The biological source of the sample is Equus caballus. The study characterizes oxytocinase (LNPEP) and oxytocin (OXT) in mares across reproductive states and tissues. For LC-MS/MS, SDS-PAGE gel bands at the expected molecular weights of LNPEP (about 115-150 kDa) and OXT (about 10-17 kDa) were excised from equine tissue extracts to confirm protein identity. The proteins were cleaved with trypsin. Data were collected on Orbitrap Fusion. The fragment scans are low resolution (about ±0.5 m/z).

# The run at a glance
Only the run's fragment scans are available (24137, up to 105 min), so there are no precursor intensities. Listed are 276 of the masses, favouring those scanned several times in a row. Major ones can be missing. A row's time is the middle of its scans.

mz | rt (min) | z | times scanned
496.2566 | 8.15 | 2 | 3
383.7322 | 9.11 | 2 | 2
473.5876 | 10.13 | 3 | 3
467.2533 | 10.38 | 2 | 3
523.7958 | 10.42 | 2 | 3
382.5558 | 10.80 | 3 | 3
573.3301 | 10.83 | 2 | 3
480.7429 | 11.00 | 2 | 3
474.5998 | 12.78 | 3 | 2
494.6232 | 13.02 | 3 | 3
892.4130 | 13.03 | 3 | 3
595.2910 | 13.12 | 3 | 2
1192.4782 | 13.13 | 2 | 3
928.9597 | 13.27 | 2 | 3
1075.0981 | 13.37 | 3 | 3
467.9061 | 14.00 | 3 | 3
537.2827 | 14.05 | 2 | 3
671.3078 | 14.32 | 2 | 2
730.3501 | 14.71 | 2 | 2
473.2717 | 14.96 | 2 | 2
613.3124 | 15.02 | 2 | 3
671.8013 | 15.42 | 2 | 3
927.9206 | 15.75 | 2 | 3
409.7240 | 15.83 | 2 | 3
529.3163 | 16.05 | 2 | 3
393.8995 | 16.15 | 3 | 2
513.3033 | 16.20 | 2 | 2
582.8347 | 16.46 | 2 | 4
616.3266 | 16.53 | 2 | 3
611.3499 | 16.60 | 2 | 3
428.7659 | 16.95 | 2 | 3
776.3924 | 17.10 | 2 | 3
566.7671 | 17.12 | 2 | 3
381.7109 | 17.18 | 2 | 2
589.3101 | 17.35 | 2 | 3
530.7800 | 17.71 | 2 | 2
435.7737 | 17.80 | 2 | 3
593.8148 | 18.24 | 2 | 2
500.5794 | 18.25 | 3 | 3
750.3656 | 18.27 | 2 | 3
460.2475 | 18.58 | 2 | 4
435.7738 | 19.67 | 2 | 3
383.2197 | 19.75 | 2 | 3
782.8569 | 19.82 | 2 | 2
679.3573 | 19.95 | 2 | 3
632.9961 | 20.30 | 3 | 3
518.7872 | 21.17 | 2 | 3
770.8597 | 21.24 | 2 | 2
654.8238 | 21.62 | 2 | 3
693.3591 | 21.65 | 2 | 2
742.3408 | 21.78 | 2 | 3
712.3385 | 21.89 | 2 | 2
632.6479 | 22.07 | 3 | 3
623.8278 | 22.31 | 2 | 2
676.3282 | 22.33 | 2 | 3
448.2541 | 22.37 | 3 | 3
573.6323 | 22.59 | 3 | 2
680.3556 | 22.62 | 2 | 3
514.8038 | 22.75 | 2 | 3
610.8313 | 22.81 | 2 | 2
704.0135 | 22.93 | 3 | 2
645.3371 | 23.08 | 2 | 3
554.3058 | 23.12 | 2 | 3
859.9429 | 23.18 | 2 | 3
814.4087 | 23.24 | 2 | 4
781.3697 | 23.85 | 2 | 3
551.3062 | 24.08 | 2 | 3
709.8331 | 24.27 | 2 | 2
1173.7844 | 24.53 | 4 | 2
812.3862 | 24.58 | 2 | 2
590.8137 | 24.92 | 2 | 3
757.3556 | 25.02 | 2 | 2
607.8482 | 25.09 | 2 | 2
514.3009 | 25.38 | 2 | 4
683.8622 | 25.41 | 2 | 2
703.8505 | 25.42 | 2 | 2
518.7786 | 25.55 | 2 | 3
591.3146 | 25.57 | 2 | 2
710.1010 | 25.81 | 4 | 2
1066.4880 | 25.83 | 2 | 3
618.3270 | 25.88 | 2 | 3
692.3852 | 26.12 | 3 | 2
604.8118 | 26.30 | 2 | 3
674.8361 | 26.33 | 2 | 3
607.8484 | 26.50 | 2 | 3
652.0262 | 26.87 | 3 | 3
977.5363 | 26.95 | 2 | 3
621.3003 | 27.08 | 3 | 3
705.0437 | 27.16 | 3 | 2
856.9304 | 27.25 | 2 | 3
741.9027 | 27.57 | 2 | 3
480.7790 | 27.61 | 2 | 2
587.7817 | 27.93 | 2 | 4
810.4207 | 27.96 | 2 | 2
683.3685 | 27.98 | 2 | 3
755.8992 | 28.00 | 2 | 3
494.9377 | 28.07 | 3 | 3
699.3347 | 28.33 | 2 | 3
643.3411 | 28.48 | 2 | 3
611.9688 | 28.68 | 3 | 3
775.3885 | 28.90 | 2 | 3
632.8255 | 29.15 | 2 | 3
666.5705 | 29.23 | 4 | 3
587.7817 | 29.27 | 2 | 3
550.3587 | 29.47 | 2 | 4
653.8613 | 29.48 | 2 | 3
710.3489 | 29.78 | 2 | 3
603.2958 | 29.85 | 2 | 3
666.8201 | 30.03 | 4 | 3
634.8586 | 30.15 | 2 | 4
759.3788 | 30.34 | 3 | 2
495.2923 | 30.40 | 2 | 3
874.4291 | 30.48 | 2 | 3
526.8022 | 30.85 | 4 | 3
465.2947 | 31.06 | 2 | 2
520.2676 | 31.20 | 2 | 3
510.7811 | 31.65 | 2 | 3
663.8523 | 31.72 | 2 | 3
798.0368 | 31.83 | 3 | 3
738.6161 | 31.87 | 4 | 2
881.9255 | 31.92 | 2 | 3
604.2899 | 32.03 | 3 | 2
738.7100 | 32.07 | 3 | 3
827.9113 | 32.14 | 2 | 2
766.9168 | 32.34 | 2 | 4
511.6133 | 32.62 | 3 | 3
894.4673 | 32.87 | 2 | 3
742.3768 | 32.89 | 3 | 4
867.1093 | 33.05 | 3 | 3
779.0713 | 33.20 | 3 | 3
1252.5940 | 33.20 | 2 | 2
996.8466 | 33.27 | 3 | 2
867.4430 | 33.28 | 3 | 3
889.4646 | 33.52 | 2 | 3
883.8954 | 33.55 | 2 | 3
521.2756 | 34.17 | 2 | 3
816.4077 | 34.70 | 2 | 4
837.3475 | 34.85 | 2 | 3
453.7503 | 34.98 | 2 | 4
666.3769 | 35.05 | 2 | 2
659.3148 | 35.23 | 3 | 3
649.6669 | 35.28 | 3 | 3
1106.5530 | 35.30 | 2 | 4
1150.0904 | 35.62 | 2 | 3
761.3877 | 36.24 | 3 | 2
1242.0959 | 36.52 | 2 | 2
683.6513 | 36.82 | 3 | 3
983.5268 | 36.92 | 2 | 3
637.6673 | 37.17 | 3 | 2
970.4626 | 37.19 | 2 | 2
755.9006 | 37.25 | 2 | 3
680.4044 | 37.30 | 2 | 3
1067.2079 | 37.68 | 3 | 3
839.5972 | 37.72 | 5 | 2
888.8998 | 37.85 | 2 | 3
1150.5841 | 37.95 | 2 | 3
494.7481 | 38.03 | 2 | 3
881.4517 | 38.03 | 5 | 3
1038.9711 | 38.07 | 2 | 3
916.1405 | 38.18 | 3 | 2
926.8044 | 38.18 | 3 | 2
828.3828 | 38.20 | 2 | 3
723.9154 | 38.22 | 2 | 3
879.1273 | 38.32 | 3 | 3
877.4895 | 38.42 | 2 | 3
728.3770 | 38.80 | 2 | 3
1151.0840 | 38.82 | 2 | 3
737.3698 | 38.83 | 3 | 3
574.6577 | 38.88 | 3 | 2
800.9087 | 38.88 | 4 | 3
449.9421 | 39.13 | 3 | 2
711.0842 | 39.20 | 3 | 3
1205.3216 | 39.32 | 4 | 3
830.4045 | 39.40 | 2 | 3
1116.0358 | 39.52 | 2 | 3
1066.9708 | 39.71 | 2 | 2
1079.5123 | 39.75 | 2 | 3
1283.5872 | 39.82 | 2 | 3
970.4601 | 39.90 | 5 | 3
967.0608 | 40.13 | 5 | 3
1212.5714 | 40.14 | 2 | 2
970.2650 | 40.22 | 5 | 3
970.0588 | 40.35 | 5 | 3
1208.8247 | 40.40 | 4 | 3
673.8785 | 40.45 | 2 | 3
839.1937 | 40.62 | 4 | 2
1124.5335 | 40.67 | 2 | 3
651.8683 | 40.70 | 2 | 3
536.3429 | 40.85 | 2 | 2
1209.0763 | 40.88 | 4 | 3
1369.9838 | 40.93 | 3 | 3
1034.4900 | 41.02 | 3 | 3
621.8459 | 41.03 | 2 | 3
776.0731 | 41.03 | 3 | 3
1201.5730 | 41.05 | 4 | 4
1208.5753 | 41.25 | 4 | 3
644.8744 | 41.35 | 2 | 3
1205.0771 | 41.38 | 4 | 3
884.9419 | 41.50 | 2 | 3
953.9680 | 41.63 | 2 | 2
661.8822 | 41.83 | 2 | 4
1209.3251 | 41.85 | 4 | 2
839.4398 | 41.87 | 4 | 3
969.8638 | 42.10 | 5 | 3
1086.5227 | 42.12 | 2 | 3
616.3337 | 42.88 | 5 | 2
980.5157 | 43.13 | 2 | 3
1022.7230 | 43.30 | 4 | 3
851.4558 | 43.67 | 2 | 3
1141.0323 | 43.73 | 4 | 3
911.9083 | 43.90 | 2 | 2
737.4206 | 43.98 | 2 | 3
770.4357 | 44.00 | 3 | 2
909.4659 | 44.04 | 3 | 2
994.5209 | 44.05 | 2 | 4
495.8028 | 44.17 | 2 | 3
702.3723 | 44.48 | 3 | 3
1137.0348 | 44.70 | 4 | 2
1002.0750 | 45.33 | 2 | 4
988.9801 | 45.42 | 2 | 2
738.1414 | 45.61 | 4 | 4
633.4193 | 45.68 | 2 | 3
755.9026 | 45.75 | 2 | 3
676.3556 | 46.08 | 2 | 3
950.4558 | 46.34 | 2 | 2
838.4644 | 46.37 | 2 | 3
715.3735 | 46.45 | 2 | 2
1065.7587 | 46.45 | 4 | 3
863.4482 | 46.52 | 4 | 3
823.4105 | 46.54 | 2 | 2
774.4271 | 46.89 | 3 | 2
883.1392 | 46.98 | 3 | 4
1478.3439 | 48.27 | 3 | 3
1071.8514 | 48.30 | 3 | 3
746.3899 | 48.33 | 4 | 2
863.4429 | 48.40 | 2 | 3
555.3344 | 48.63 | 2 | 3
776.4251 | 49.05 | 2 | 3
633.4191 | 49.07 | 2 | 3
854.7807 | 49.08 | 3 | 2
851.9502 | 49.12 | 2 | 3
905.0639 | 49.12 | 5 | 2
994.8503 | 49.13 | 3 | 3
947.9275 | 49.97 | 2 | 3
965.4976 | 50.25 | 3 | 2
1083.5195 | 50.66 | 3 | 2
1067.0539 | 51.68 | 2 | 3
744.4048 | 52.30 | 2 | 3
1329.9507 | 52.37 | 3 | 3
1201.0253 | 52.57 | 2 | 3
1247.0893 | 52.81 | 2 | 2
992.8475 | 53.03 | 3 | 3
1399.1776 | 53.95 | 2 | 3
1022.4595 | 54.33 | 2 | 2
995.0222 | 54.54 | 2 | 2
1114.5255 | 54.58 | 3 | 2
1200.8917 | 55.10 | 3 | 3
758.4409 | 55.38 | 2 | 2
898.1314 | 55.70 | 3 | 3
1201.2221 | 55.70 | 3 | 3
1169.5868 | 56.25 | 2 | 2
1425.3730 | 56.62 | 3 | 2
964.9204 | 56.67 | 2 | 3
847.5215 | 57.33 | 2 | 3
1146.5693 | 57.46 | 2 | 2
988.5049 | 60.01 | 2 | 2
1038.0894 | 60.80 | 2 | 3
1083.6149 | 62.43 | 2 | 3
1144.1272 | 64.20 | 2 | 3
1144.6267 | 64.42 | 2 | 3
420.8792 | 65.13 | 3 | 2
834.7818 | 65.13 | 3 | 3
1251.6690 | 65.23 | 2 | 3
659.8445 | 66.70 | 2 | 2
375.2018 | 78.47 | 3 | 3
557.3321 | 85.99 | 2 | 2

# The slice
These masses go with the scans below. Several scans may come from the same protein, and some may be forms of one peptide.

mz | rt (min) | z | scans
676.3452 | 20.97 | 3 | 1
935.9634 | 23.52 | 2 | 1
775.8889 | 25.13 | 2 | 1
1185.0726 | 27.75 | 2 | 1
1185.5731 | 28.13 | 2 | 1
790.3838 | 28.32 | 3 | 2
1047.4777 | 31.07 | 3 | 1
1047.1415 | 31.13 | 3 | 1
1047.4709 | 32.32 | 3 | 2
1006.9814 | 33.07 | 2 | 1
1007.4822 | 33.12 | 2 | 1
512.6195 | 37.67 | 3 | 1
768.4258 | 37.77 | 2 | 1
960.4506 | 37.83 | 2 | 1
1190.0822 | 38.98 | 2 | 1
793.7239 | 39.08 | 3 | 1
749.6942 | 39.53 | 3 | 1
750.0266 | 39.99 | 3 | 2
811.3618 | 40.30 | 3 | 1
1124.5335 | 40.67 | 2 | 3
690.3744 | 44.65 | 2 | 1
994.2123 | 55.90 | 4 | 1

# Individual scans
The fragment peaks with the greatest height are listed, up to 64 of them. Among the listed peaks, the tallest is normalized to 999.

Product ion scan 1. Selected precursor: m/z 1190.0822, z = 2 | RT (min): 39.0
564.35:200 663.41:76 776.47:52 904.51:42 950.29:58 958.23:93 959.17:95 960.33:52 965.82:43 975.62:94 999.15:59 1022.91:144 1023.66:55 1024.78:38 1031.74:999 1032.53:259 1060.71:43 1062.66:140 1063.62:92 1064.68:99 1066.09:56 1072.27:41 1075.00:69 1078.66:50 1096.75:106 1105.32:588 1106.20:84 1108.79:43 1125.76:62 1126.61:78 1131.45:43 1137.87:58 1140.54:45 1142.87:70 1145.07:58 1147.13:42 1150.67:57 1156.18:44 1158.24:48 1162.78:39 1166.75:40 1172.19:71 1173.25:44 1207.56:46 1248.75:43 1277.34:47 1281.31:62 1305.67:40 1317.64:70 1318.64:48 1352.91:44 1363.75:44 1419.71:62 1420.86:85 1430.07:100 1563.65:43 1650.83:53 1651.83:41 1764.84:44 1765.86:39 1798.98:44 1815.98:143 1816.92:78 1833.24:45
Assigned peaks: 564.35 (y5); 663.41 (y6); 776.47 (y7); 904.51 (y8); 975.62 (y9); 1031.74 (y21++); 1062.66 (y10); 1063.62 (y10 iso1); 1105.32 (y22++); 1248.75 (y11); 1305.67 (y12); 1317.64 (b14); 1318.64 (b14 iso1); 1419.71 (y14); 1650.83 (y17); 1651.83 (y17 iso1); 1764.84 (y18); 1765.86 (y18 iso1); 1798.98 (b19-NH3); 1815.98 (b19); 1816.92 (b19 iso1)
Candidate sequences:
1. AVFPLSNSGSGGGWSAQLVSSQDK (confidence 99%)
Source protein: protein-glutamine gamma-glutamyltransferase (TGM3, F6YMM5)

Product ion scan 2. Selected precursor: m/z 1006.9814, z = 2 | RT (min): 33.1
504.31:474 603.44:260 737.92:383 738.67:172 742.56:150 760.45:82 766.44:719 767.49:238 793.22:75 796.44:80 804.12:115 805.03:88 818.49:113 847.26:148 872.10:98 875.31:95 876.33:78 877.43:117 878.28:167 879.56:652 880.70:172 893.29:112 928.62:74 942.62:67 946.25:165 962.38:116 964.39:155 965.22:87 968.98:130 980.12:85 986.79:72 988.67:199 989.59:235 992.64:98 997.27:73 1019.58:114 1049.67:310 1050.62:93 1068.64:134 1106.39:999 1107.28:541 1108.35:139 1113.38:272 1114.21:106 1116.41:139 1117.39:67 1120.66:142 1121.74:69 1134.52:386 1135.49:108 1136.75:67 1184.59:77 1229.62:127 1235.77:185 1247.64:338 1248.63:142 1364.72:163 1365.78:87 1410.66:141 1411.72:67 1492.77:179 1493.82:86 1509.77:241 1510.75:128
Assigned peaks: 504.31 (y5); 603.44 (y6); 737.92 (y14-H2O++); 760.45 (b6-H2O); 766.44 (y7); 767.49 (y7 iso1); 796.44 (y15++); 875.31 (b7-H2O); 878.28 (y16++); 879.56 (y8); 880.70 (y8 iso1); 893.29 (b7); 942.62 (y17++); 964.39 (b8); 965.22 (b8 iso1); 992.64 (y9); 1049.67 (y10); 1050.62 (y10 iso1); 1120.66 (y11); 1121.74 (y11 iso1); 1134.52 (b10); 1135.49 (b10 iso1); 1229.62 (b11-H2O); 1235.77 (y12); 1247.64 (b11); 1248.63 (b11 iso1); 1364.72 (y13); 1365.78 (y13 iso1); 1410.66 (b12); 1411.72 (b12 iso1); 1492.77 (y14); 1493.82 (y14 iso1); 1509.77 (b13); 1510.75 (b13 iso1)
Candidate sequences:
1. EEYVQEDAGIIYVGSANR (confidence 99%)
Source protein: protein-glutamine gamma-glutamyltransferase (TGM3, F6YMM5)

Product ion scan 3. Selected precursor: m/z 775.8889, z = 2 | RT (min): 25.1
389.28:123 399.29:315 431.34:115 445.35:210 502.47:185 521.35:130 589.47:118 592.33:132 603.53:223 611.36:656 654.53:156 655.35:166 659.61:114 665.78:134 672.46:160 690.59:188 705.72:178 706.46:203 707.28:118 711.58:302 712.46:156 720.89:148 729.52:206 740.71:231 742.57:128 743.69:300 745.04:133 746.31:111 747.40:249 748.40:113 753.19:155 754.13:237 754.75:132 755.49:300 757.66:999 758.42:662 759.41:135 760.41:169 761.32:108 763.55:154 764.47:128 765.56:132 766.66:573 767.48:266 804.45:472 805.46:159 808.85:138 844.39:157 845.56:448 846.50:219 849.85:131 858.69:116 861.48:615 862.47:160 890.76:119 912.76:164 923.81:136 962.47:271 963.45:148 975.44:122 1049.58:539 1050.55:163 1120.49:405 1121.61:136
Assigned peaks: 431.34 (b4); 502.47 (b5); 521.35 (y5); 589.47 (b6); 592.33 (y6); 672.46 (b7-H2O); 690.59 (b7); 729.52 (b8-H2O); 747.40 (b8); 748.40 (b8 iso1); 766.66 (p-H2O++); 804.45 (y8); 805.46 (y8 iso1); 844.39 (b9 or y9-NH3); 861.48 (y9); 862.47 (y9 iso1); 962.47 (y10); 963.45 (y10 iso1); 1049.58 (y11); 1050.55 (y11 iso1); 1120.49 (y12); 1121.61 (y12 iso1)
Candidate sequences:
1. LGFIASTGPN[Deamidated]ASESAK (confidence 98%)
Source protein: protein-glutamine gamma-glutamyltransferase (TGM3, F6YMM5)

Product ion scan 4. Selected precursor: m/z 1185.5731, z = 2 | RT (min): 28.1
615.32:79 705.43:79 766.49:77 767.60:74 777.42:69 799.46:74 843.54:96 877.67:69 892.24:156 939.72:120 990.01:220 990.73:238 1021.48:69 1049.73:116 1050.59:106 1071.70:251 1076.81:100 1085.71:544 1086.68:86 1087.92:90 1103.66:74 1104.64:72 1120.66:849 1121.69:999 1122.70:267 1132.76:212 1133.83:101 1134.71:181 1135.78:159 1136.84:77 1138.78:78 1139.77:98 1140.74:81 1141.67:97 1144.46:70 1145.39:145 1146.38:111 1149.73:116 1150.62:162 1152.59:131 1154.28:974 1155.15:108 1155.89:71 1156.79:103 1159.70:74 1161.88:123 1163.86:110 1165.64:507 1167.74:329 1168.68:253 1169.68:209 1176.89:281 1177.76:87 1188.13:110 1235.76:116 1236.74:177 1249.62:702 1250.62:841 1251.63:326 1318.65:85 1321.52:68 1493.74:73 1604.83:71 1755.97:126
Assigned peaks: 615.32 (b5); 766.49 (y7); 877.67 (b7); 1049.73 (y10); 1103.66 (y11-NH3); 1120.66 (y11); 1134.71 (b9); 1135.78 (b9 iso1); 1149.73 (y20++); 1235.76 (y12); 1249.62 (b10)
Candidate sequences:
1. AEREEYVQEDAGIIYVGSANR as its M+1 isotope (confidence 70%)
2. AEREEYVQ[Deamidated]EDAGIIYVGSANR (confidence 10%)
3. AEREEYVQEDAGIIYVGSAN[Deamidated]R (confidence 5%)
The 1 Da shift has two readings: isotope or deamidation.
Source protein: protein-glutamine gamma-glutamyltransferase (TGM3, F6YMM5)

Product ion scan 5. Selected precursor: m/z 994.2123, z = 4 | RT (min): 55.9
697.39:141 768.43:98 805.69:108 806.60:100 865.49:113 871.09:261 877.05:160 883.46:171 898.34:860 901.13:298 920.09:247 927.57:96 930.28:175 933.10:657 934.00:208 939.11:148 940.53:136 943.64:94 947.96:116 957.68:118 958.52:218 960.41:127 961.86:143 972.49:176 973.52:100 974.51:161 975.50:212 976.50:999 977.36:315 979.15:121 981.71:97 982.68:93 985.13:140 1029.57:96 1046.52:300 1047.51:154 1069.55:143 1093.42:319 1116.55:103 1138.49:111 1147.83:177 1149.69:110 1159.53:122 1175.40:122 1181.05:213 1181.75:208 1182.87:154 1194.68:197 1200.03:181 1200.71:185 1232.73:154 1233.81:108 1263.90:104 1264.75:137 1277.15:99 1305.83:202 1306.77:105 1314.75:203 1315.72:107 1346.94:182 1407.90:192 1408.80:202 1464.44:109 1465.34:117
Assigned peaks: 697.39 (y6); 768.43 (y7); 865.49 (b15++ or y8-H2O); 883.46 (y8); 976.50 (b25+++); 1046.52 (y9); 1047.51 (y9 iso1); 1159.53 (y10); 1314.75 (b23++); 1407.90 (b24++); 1464.44 (b25++)
Candidate sequences:
1. EGDVDKDFDM[Oxidation]PFVFAEVNADRITWIYDAYTGTQK as its M+1 isotope (confidence 80%)
2. EGDVDKDFDMP[Oxidation]FVFAEVNADRITWIYDAYTGTQK as its M+1 isotope (confidence 10%)
The site of the modification is ambiguous.
Source protein: protein-glutamine gamma-glutamyltransferase (TGM3, F6YMM5)

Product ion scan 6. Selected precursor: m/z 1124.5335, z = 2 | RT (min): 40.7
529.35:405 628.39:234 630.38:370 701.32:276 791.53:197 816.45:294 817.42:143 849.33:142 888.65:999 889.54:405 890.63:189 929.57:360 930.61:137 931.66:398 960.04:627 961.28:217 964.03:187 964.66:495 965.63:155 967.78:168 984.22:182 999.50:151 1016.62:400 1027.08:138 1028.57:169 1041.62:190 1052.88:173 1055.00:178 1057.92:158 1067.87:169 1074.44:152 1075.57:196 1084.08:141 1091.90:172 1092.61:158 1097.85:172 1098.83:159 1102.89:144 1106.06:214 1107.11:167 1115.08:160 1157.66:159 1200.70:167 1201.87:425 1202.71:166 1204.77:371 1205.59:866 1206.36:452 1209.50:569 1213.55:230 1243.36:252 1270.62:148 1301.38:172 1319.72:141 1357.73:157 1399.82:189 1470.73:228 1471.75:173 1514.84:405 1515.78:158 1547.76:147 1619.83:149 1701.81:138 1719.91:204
Assigned peaks: 529.35 (y4); 630.38 (y5); 701.32 (y6); 816.45 (y7); 817.42 (y7 iso1); 849.33 (b8); 929.57 (y8); 930.61 (y8 iso1); 931.66 (y16++); 960.04 (y17++); 1016.62 (y18++); 1028.57 (y9); 1074.44 (b10-H2O or y19++); 1075.57 (b10-NH3); 1092.61 (b10); 1319.72 (b12); 1399.82 (y12); 1514.84 (y13); 1515.78 (y13 iso1); 1547.76 (b14); 1701.81 (b16-H2O); 1719.91 (b16)
Candidate sequences:
1. TDLGPSYN[Deamidated]GWQVLDATPQER (confidence 98%)
Source protein: protein-glutamine gamma-glutamyltransferase (TGM3, F6YMM5)

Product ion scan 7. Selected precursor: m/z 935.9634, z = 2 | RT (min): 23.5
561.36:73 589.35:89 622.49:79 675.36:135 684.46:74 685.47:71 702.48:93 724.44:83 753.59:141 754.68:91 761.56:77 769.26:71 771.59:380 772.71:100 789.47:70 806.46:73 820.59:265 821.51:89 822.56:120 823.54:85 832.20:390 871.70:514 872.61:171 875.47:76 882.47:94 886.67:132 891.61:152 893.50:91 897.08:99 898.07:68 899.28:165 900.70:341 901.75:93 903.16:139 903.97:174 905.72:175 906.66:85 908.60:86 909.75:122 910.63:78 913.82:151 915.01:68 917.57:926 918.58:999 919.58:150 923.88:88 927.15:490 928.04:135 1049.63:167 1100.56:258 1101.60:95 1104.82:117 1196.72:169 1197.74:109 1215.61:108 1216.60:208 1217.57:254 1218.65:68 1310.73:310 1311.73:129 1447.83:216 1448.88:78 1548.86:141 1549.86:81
Assigned peaks: 561.36 (b5); 675.36 (b6); 724.44 (y11++); 753.59 (y6-H2O); 771.59 (y6); 772.71 (y6 iso1); 822.56 (b7); 832.20 (y13++); 886.67 (y7); 900.70 (y14++); 927.15 (p-H2O++); 1049.63 (y8); 1100.56 (b9); 1101.60 (b9 iso1); 1196.72 (y9); 1197.74 (y9 iso1); 1310.73 (y10); 1311.73 (y10 iso1); 1447.83 (y11); 1448.88 (y11 iso1); 1548.86 (y12); 1549.86 (y12 iso1)
Candidate sequences:
1. AHNTHNFYDQELILR (confidence 99%)
Source protein: protein-glutamine gamma-glutamyltransferase (TGM3, F6YMM5)

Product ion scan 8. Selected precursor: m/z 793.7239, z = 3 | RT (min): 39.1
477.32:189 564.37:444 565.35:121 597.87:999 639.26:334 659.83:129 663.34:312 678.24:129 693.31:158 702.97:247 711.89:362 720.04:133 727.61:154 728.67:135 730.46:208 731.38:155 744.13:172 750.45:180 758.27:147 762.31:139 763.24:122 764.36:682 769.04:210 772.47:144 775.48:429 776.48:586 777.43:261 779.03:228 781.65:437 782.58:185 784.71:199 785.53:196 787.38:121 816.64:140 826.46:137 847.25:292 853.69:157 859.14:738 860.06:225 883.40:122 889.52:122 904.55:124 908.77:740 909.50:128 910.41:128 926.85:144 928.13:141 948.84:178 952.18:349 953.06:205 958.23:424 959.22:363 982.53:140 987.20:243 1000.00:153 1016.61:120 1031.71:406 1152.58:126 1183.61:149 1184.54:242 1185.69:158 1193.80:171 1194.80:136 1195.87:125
Same neutral mass as scan 1, in a different charge state and at about the same time. Recurring here: that scan's y5, y6, y7, y8 and y21++.
Assigned peaks: 477.32 (y4); 564.37 (y5); 565.35 (y5 iso1); 663.34 (y6); 702.97 (b15++); 776.48 (y7); 777.43 (y7 iso1); 859.14 (b18++); 904.55 (y8); 908.77 (b19++); 926.85 (y19++); 952.18 (b20++); 1031.71 (y21++)
Candidate sequences:
1. AVFPLSNSGSGGGWSAQLVSSQDK (confidence 90%)
Source protein: protein-glutamine gamma-glutamyltransferase (TGM3, F6YMM5)

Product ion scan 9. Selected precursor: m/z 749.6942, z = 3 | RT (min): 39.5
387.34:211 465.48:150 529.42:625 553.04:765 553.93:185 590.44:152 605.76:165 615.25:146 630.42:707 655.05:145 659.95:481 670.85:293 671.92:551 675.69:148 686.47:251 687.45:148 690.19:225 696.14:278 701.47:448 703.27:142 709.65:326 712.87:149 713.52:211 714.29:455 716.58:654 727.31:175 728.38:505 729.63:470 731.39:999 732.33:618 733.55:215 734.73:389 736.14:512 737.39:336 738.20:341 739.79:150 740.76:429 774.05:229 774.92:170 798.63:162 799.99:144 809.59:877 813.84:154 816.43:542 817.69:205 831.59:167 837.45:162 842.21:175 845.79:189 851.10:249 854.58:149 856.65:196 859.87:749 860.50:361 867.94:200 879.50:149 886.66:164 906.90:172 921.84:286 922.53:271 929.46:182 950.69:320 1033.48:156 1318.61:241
Relative to scan 6, this peptide measures about 0.99 Da lighter. Shared peaks include that scan's y4, y5, y6, y7 and y8.
Assigned peaks: 387.34 (b4); 465.48 (y8++); 529.42 (y4); 630.42 (y5); 659.95 (b12++); 671.92 (y11++); 701.47 (y6); 716.58 (b13++); 774.05 (b14++); 809.59 (b15++); 816.43 (y7); 851.10 (b16-H2O++); 859.87 (b16++); 929.46 (y8); 1318.61 (b12)
Candidate sequences:
1. TDLGPSYNGWQVLDATPQER (confidence 90%)
Source protein: protein-glutamine gamma-glutamyltransferase (TGM3, F6YMM5)

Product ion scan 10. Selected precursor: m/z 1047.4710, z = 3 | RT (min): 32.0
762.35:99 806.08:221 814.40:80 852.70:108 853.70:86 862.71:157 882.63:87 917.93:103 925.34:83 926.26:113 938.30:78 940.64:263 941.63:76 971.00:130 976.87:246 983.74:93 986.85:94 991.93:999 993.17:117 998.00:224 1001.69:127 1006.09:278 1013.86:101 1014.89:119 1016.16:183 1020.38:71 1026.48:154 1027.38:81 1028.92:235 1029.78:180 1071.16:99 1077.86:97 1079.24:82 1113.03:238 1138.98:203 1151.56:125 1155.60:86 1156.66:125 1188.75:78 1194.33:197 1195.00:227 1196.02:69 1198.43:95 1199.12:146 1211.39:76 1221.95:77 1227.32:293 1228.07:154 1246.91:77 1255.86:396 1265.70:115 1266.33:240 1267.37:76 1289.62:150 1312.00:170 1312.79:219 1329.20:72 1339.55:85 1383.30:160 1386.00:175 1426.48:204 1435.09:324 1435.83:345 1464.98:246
Assigned peaks: 806.08 (y15++); 862.71 (y16++); 940.64 (y18++); 998.00 (y19++); 1113.03 (y21++); 1198.43 (y23++); 1255.86 (y24++); 1312.00 (y25++); 1435.09 (b28++); 1464.98 (y28++)
Candidate sequences:
1. VLSAM[Oxidation]INGNDDN[Deamidated]GVISGNWSGDYSGGRDPR (confidence 80%)
Source protein: protein-glutamine gamma-glutamyltransferase (TGM3, F6YMM5), if the peptide is right

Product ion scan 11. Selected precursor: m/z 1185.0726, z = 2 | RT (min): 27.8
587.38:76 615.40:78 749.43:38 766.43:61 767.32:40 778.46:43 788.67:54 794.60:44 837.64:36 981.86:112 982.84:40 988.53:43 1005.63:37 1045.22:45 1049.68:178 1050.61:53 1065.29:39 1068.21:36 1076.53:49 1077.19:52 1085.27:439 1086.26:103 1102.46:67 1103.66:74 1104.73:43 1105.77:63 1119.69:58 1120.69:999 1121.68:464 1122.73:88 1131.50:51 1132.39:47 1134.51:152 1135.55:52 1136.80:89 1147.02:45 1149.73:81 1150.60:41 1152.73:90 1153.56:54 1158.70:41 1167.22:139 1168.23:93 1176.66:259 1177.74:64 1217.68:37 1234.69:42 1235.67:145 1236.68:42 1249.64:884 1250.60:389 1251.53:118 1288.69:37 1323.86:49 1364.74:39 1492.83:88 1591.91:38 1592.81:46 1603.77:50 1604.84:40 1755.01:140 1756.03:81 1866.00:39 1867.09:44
Relative to scan 2, the neutral mass is about 356.18 Da heavier. Shared peaks include that scan's y7, y10, y11, y12, y13 and y14. Moved by the same mass: that scan's b7 to 1249.64 (b10 here), b11 to 1603.77 (b14 here).
Assigned peaks: 587.38 (a5); 615.40 (b5); 749.43 (y7-NH3); 766.43 (y7); 778.46 (b6); 988.53 (b8-NH3); 1005.63 (b8); 1049.68 (y10); 1050.61 (y10 iso1); 1085.27 (y19++); 1103.66 (y11-NH3); 1104.73 (y11-NH3 iso1); 1120.69 (y11); 1121.68 (y11 iso1); 1134.51 (b9); 1135.55 (b9 iso1); 1149.73 (y20++); 1217.68 (y12-H2O); 1235.67 (y12); 1236.68 (y12 iso1); 1249.64 (b10); 1250.60 (b10 iso1); 1364.74 (y13); 1492.83 (y14); 1591.91 (y15); 1592.81 (y15 iso1); 1603.77 (b14); 1604.84 (b14 iso1); 1755.01 (y16); 1756.03 (y16 iso1)
Candidate sequences:
1. AEREEYVQEDAGIIYVGSANR (confidence 99%)
Source protein: protein-glutamine gamma-glutamyltransferase (TGM3, F6YMM5)

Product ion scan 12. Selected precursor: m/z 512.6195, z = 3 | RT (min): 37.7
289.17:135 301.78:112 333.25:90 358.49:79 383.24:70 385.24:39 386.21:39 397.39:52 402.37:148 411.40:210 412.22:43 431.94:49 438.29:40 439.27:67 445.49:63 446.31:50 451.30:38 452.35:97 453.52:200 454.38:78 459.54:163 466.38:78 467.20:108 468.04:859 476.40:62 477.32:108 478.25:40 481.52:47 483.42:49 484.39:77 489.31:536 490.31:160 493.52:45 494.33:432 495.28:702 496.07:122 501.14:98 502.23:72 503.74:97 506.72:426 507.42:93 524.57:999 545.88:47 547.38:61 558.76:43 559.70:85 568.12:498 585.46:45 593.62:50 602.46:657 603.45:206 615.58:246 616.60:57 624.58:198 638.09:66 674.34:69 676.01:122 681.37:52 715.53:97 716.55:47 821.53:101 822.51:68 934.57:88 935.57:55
Assigned peaks: 289.17 (y2); 301.78 (y5++); 358.49 (y6++); 402.37 (y3); 411.40 (b7++); 431.94 (y7++); 468.04 (b8++); 489.31 (y4); 490.31 (y4 iso1); 506.72 (p-H2O+++); 524.57 (b9++); 568.12 (b10++); 585.46 (y5-NH3); 602.46 (y5); 603.45 (y5 iso1); 615.58 (b11-H2O++); 624.58 (b11++); 674.34 (b6); 715.53 (y6); 716.55 (y6 iso1); 821.53 (b7); 822.51 (b7 iso1); 934.57 (b8); 935.57 (b8 iso1)
Candidate sequences:
1. RGQAFNFLLSLNR (confidence 99%)
Source protein: protein-glutamine gamma-glutamyltransferase (TGM3, F6YMM5)

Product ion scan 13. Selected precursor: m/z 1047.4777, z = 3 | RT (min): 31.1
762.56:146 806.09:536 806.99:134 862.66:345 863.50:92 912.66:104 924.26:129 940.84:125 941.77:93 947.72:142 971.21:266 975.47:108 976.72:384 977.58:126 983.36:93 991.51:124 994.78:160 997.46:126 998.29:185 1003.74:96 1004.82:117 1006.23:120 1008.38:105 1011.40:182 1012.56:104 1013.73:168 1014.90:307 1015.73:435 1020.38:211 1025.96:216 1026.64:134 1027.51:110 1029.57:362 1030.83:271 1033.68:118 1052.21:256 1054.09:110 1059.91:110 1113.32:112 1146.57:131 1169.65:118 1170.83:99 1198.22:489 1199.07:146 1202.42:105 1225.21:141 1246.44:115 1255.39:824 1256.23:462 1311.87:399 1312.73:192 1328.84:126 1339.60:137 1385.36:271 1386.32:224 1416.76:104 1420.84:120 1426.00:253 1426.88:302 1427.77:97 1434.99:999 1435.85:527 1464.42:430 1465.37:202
Assigned peaks: 762.56 (y14++); 806.09 (y15++); 862.66 (y16++); 976.72 (y28+++); 997.46 (y19++); 1146.57 (b11); 1169.65 (y22++); 1198.22 (y23++); 1255.39 (y24++); 1311.87 (y25++); 1385.36 (y26++); 1416.76 (b14); 1420.84 (y27++); 1434.99 (b28++); 1464.42 (y28++)
Candidate sequences:
1. VLSAM[Oxidation]INGNDDNGVISGNWSGDYSGGRDPR as its M+1 isotope (confidence 85%)
Source protein: protein-glutamine gamma-glutamyltransferase (TGM3, F6YMM5)

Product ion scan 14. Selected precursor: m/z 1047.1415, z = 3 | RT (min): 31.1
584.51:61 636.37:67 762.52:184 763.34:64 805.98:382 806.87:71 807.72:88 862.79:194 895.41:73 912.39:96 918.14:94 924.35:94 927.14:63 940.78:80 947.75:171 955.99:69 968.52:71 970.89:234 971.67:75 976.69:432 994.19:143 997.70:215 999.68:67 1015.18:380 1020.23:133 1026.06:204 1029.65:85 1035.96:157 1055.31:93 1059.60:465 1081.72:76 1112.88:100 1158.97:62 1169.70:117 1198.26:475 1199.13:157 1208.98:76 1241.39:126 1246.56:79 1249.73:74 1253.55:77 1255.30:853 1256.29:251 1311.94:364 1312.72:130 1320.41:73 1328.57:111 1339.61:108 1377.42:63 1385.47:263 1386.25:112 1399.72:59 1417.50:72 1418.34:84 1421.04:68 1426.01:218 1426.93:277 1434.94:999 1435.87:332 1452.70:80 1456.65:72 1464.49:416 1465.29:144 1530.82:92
Assigned peaks: 762.52 (y14++); 805.98 (y15++); 862.79 (y16++); 912.39 (y17++); 940.78 (y18++); 947.75 (y27+++); 976.69 (y28+++); 997.70 (y19++); 1055.31 (y20++); 1059.60 (b21++); 1112.88 (y21++); 1169.70 (y22++); 1198.26 (y23++); 1255.30 (y24++); 1311.94 (y25++); 1377.42 (b27++); 1385.47 (y26++); 1399.72 (b14-NH3); 1434.94 (b28++); 1464.49 (y28++)
Candidate sequences:
1. VLSAM[Oxidation]INGNDDNGVISGNWSGDYSGGRDPR (confidence 99%)
Source protein: protein-glutamine gamma-glutamyltransferase (TGM3, F6YMM5)

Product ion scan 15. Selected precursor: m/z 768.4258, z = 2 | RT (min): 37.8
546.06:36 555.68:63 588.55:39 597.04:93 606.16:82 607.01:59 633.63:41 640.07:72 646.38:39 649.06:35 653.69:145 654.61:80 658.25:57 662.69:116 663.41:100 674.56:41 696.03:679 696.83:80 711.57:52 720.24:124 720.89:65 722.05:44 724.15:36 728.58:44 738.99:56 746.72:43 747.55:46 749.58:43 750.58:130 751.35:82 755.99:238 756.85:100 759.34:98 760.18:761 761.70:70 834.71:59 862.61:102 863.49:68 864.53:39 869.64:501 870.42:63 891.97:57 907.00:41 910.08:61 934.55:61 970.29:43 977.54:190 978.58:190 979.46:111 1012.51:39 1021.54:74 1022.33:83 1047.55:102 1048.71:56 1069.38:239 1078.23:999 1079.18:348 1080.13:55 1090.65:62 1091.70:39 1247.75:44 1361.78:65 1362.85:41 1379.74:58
Assigned peaks: 646.38 (a6); 759.34 (p-H2O++); 862.61 (y7); 863.49 (y7 iso1); 934.55 (b8); 1047.55 (b9); 1048.71 (b9 iso1); 1247.75 (b11); 1379.74 (y12)
Candidate sequences:
1. RGQAFNFLLSLNR (confidence 99%)
Source protein: protein-glutamine gamma-glutamyltransferase (TGM3, F6YMM5)

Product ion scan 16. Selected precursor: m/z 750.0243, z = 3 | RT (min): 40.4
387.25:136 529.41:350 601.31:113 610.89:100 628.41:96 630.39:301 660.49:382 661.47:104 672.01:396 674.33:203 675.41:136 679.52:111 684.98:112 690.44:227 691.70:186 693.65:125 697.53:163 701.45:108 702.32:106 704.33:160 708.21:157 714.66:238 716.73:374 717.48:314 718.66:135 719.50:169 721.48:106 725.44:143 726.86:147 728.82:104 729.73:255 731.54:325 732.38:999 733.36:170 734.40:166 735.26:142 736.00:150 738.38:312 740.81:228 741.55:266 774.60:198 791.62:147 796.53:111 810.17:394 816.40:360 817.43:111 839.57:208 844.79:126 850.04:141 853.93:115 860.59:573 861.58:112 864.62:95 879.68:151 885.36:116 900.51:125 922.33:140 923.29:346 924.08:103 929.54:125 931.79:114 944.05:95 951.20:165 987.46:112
The same neutral mass as scan 6, in a different charge state and at about the same time. Shared peaks include scan 6's y4, y5, y6, y7, y8 and y16++.
Assigned peaks: 387.25 (b4); 529.41 (y4); 610.89 (b11++); 630.39 (y5); 660.49 (b12++); 672.01 (y11++); 701.45 (y6); 716.73 (b13++); 774.60 (b14++); 810.17 (b15++); 816.40 (y7); 817.43 (y7 iso1); 839.57 (y14++); 860.59 (b16++); 929.54 (y8); 931.79 (y16++)
Candidate sequences:
1. TDLGPSYN[Deamidated]GWQVLDATPQER (confidence 75%)
Source protein: protein-glutamine gamma-glutamyltransferase (TGM3, F6YMM5), if the peptide is right

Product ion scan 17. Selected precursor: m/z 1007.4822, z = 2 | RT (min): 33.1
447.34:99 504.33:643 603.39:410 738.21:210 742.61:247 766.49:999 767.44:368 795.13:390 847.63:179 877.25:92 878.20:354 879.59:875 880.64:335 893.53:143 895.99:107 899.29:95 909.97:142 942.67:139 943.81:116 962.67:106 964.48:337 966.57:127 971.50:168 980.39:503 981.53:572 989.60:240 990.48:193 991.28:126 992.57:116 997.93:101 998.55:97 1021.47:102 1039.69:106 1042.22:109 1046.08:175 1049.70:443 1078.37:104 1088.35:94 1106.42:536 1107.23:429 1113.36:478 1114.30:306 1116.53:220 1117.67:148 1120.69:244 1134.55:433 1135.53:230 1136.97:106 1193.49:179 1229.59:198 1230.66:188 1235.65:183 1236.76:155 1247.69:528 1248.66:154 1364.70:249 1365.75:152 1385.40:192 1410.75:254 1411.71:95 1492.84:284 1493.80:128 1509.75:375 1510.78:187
Assigned peaks: 447.34 (y4); 504.33 (y5); 603.39 (y6); 766.49 (y7); 767.44 (y7 iso1); 878.20 (y16++); 879.59 (y8); 880.64 (y8 iso1); 893.53 (b7); 942.67 (y17++); 964.48 (b8); 992.57 (y9); 997.93 (p-H2O++); 1021.47 (b9); 1049.70 (y10); 1116.53 (b10-H2O); 1117.67 (b10-H2O iso1); 1120.69 (y11); 1134.55 (b10); 1135.53 (b10 iso1); 1229.59 (b11-H2O); 1235.65 (y12); 1236.76 (y12 iso1); 1247.69 (b11); 1248.66 (b11 iso1); 1364.70 (y13); 1365.75 (y13 iso1); 1410.75 (b12); 1411.71 (b12 iso1); 1492.84 (y14); 1493.80 (y14 iso1); 1509.75 (b13); 1510.78 (b13 iso1)
Candidate sequences:
1. EEYVQEDAGIIYVGSANR as its M+1 isotope (confidence 99%)
Source protein: protein-glutamine gamma-glutamyltransferase (TGM3, F6YMM5)

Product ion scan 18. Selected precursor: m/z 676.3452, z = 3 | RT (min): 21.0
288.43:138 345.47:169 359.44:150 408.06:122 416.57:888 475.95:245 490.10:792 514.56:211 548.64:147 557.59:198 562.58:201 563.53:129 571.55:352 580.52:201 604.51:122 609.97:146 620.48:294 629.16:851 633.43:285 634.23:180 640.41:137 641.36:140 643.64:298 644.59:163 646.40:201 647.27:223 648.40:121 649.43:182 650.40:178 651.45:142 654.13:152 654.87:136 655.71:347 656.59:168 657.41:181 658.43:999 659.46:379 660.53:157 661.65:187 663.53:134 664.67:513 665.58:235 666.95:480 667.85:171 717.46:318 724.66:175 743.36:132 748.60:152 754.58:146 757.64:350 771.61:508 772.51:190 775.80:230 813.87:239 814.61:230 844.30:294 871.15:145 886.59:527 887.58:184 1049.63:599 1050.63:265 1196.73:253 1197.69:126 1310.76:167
Relative to scan 7, the neutral mass is about 156.10 Da heavier. Shared peaks include that scan's y6, y7, y8, y9, y10 and y11++. Moved by the same mass: scan 7's b5 to 717.46 (b6 here).
Assigned peaks: 288.43 (y2); 359.44 (b6++); 416.57 (b7++); 490.10 (b8++); 514.56 (y4); 562.58 (b9-H2O++); 571.55 (b9++); 580.52 (b5); 629.16 (b10++); 643.64 (y5); 644.59 (y5 iso1); 655.71 (y10++); 717.46 (b6); 724.66 (y11++); 748.60 (b12-H2O++); 754.58 (y6-NH3); 757.64 (b12++); 771.61 (y6); 772.51 (y6 iso1); 813.87 (b13++); 886.59 (y7); 887.58 (y7 iso1); 1049.63 (y8); 1050.63 (y8 iso1); 1196.73 (y9); 1197.69 (y9 iso1); 1310.76 (y10)
Candidate sequences:
1. RAHNTHNFYDQELILR (confidence 99%)
Source protein: protein-glutamine gamma-glutamyltransferase (TGM3, F6YMM5)

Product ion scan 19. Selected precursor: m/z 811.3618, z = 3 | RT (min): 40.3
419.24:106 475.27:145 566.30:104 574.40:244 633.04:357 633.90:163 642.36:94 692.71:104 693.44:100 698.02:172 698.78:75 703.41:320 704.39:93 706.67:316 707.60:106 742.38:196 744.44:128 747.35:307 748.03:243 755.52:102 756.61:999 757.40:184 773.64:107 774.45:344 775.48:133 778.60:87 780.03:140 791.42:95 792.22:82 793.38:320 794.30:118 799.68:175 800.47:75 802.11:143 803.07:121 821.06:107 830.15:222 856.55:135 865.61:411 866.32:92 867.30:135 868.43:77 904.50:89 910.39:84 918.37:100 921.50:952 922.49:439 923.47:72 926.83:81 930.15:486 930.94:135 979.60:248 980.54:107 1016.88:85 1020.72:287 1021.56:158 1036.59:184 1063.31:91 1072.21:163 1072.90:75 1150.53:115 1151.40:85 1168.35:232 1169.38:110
Assigned peaks: 475.27 (y4); 574.40 (y5); 633.04 (y11++); 703.41 (y6); 704.39 (y6 iso1); 706.67 (y12++ or b12++); 742.38 (b7-NH3); 747.35 (b13-H2O++); 756.61 (b13++); 774.45 (y7); 775.48 (y7 iso1); 821.06 (b14-H2O++); 830.15 (b14++); 856.55 (b15-H2O++); 865.61 (b15++); 904.50 (y8-NH3); 921.50 (y8); 922.49 (y8 iso1); 930.15 (b16++); 979.60 (b17++); 1016.88 (y17++); 1020.72 (y9); 1036.59 (b18++); 1072.21 (b19++)
Candidate sequences:
1. EGDVDKDFDM[Oxidation]PFVFAEVNADR (confidence 99%)
Source protein: protein-glutamine gamma-glutamyltransferase (TGM3, F6YMM5)

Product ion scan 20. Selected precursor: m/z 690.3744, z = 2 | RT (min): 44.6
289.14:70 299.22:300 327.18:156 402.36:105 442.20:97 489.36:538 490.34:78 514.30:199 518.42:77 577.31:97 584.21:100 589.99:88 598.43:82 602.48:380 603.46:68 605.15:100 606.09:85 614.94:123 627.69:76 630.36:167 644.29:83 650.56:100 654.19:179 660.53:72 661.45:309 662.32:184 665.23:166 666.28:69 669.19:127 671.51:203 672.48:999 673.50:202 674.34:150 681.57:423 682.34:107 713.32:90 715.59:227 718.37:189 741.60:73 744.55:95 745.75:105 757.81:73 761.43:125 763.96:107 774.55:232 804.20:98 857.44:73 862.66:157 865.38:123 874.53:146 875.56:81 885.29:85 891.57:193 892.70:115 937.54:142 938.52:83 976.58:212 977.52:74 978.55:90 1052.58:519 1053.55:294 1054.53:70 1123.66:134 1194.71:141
Compared with scan 12, this peptide measures about 156.10 Da lighter. Recurring here: that scan's y2, y3, y4, y5 and y6. Shifted by that mass: that scan's b6 to 518.42 (b5 here), b7 to 665.23 (b6 here).
Assigned peaks: 289.14 (y2); 402.36 (y3); 489.36 (y4); 518.42 (b5); 602.48 (y5); 603.46 (y5 iso1); 665.23 (b6); 666.28 (b6 iso1); 681.57 (p-H2O++); 715.59 (y6); 761.43 (b7-NH3); 862.66 (y7); 874.53 (b8-NH3); 875.56 (b8-NH3 iso1); 891.57 (b8); 892.70 (b8 iso1); 976.58 (y8); 977.52 (y8 iso1); 978.55 (b9); 1123.66 (y9); 1194.71 (y10)
Candidate sequences:
1. GQAFNFLLSLNR (confidence 99%)
Source protein: protein-glutamine gamma-glutamyltransferase (TGM3, F6YMM5)

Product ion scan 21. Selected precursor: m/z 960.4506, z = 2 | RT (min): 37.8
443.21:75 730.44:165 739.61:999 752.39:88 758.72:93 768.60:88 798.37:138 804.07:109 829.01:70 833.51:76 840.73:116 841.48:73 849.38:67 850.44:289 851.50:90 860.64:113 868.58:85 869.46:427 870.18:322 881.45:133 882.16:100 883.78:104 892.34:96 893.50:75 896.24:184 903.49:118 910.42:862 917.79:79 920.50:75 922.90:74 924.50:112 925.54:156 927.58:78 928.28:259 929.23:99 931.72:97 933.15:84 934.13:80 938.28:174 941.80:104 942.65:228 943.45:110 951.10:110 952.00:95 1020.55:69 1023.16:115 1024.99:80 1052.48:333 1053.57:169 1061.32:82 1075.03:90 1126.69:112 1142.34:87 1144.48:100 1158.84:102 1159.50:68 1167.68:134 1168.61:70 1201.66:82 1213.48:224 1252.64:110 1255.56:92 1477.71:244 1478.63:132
Assigned peaks: 443.21 (b4); 739.61 (y12++); 752.39 (y6); 804.07 (y13++); 850.44 (b8-H2O); 851.50 (b8-H2O iso1); 860.64 (y14++); 868.58 (b8); 896.24 (y15++); 920.50 (y7-H2O); 938.28 (y7); 1052.48 (y8); 1053.57 (y8 iso1); 1252.64 (y10); 1477.71 (y12); 1478.63 (y12 iso1)
Candidate sequences:
1. [Acetyl]-SALEPQSINWQM[Oxidation]TSNR (confidence 99%)
Source protein: protein-glutamine gamma-glutamyltransferase (TGM3, F6YMM5)

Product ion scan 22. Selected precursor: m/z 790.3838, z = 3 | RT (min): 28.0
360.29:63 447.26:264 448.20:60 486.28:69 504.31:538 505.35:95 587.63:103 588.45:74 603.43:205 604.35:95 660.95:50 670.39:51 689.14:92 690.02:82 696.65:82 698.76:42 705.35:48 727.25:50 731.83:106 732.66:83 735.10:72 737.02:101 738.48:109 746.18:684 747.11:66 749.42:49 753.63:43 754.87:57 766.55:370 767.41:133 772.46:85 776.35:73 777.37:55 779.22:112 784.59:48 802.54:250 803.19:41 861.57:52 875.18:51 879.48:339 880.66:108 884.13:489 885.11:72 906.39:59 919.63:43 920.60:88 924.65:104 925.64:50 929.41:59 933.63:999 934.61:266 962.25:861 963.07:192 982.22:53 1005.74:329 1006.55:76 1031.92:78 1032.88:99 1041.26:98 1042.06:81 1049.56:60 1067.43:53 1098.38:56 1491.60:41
Compared with scan 2, this peptide measures about 356.18 Da heavier. Shared peaks include scan 2's y5, y6, y7, y8 and y10.
Assigned peaks: 360.29 (y3); 447.26 (y4); 448.20 (y4 iso1); 504.31 (y5); 505.35 (y5 iso1); 603.43 (y6); 604.35 (y6 iso1); 660.95 (b11++); 689.14 (b12++); 737.02 (b13-H2O++); 746.18 (b13++); 749.42 (y7-NH3); 766.55 (y7); 767.41 (y7 iso1); 784.59 (p-H2O+++); 802.54 (b14++); 861.57 (y8-H2O); 875.18 (b15-H2O++); 879.48 (y8); 880.66 (y8 iso1); 884.13 (b15++); 924.65 (b16-H2O++); 933.63 (b16++); 962.25 (b17++); 1005.74 (b18++); 1041.26 (b19++); 1049.56 (y10); 1098.38 (b20++)
Candidate sequences:
1. AEREEYVQEDAGIIYVGSANR (confidence 99%)
Source protein: protein-glutamine gamma-glutamyltransferase (TGM3, F6YMM5)

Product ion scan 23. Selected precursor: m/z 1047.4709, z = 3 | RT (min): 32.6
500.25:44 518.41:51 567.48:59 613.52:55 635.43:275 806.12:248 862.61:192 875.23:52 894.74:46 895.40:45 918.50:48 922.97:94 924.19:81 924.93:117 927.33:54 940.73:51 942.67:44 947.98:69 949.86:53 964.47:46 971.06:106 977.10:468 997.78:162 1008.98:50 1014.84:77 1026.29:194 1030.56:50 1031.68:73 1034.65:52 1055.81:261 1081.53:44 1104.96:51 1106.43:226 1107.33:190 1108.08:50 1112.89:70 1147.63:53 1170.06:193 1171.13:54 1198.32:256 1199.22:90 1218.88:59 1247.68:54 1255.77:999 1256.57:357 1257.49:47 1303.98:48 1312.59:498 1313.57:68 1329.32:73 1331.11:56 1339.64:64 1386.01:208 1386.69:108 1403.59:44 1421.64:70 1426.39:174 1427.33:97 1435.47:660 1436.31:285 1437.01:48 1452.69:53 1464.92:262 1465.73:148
Assigned peaks: 500.25 (b5-H2O); 518.41 (b5); 806.12 (y15++); 862.61 (y16++); 940.73 (y18++); 977.10 (y28+++); 997.78 (y19++); 1055.81 (y20++); 1112.89 (y21++); 1170.06 (y22++); 1198.32 (y23++); 1255.77 (y24++); 1386.01 (y26++); 1426.39 (b28-H2O++); 1435.47 (b28++); 1464.92 (y28++)
Candidate sequences:
1. VLSAM[Oxidation]INGNDDN[Deamidated]GVISGNWSGDYSGGRDPR (confidence 50%)
2. VLSAM[Oxidation]INGNDDNGVISGN[Deamidated]WSGDYSGGRDPR (confidence 15%)
The site of the modification is ambiguous.
Source protein: protein-glutamine gamma-glutamyltransferase (TGM3, F6YMM5), if the peptide is right

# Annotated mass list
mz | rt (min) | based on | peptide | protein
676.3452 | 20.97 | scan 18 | RAHNTHNFYDQELILR | TGM3
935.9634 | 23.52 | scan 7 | AHNTHNFYDQELILR | TGM3
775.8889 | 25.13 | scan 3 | LGFIASTGPN[Deamidated]ASESAK | TGM3
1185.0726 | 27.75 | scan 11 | AEREEYVQEDAGIIYVGSANR | TGM3
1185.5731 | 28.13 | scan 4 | AEREEYVQEDAGIIYVGSANR as its M+1 isotope (uncertain) | TGM3
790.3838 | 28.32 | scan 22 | AEREEYVQEDAGIIYVGSANR | TGM3
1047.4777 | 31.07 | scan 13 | VLSAM[Oxidation]INGNDDNGVISGNWSGDYSGGRDPR as its M+1 isotope | TGM3
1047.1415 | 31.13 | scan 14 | VLSAM[Oxidation]INGNDDNGVISGNWSGDYSGGRDPR | TGM3
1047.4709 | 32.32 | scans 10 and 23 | VLSAM[Oxidation]INGNDDN[Deamidated]GVISGNWSGDYSGGRDPR (uncertain) | TGM3, if the peptide is right
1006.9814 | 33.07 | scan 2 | EEYVQEDAGIIYVGSANR | TGM3
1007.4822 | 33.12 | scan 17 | EEYVQEDAGIIYVGSANR as its M+1 isotope | TGM3
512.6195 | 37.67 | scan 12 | RGQAFNFLLSLNR | TGM3
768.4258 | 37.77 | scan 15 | RGQAFNFLLSLNR | TGM3
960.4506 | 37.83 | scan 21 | [Acetyl]-SALEPQSINWQM[Oxidation]TSNR | TGM3
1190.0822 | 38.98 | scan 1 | AVFPLSNSGSGGGWSAQLVSSQDK | TGM3
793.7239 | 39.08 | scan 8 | AVFPLSNSGSGGGWSAQLVSSQDK | TGM3
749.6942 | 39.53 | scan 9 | TDLGPSYNGWQVLDATPQER | TGM3
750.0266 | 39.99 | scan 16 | TDLGPSYN[Deamidated]GWQVLDATPQER (uncertain) | TGM3, if the peptide is right
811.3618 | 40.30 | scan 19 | EGDVDKDFDM[Oxidation]PFVFAEVNADR | TGM3
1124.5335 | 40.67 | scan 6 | TDLGPSYN[Deamidated]GWQVLDATPQER | TGM3
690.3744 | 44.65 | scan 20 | GQAFNFLLSLNR | TGM3
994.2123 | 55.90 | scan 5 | EGDVDKDFDM[Oxidation]PFVFAEVNADRITWIYDAYTGTQK as its M+1 isotope (site uncertain) | TGM3

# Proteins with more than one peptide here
- Scans 1, 2, 3, 4, 5, 6, 7, 8, 9, 11, 12, 13, 14, 15, 17, 18, 19, 20, 21 and 22: 13 peptides of protein-glutamine gamma-glutamyltransferase (TGM3, F6YMM5). These scans cover residues 2-46, 54-69, 72-95, 151-171, 220-249, 342-361 and 378-411 of its 694 residues. Scans 10, 16 and 23 may belong here too.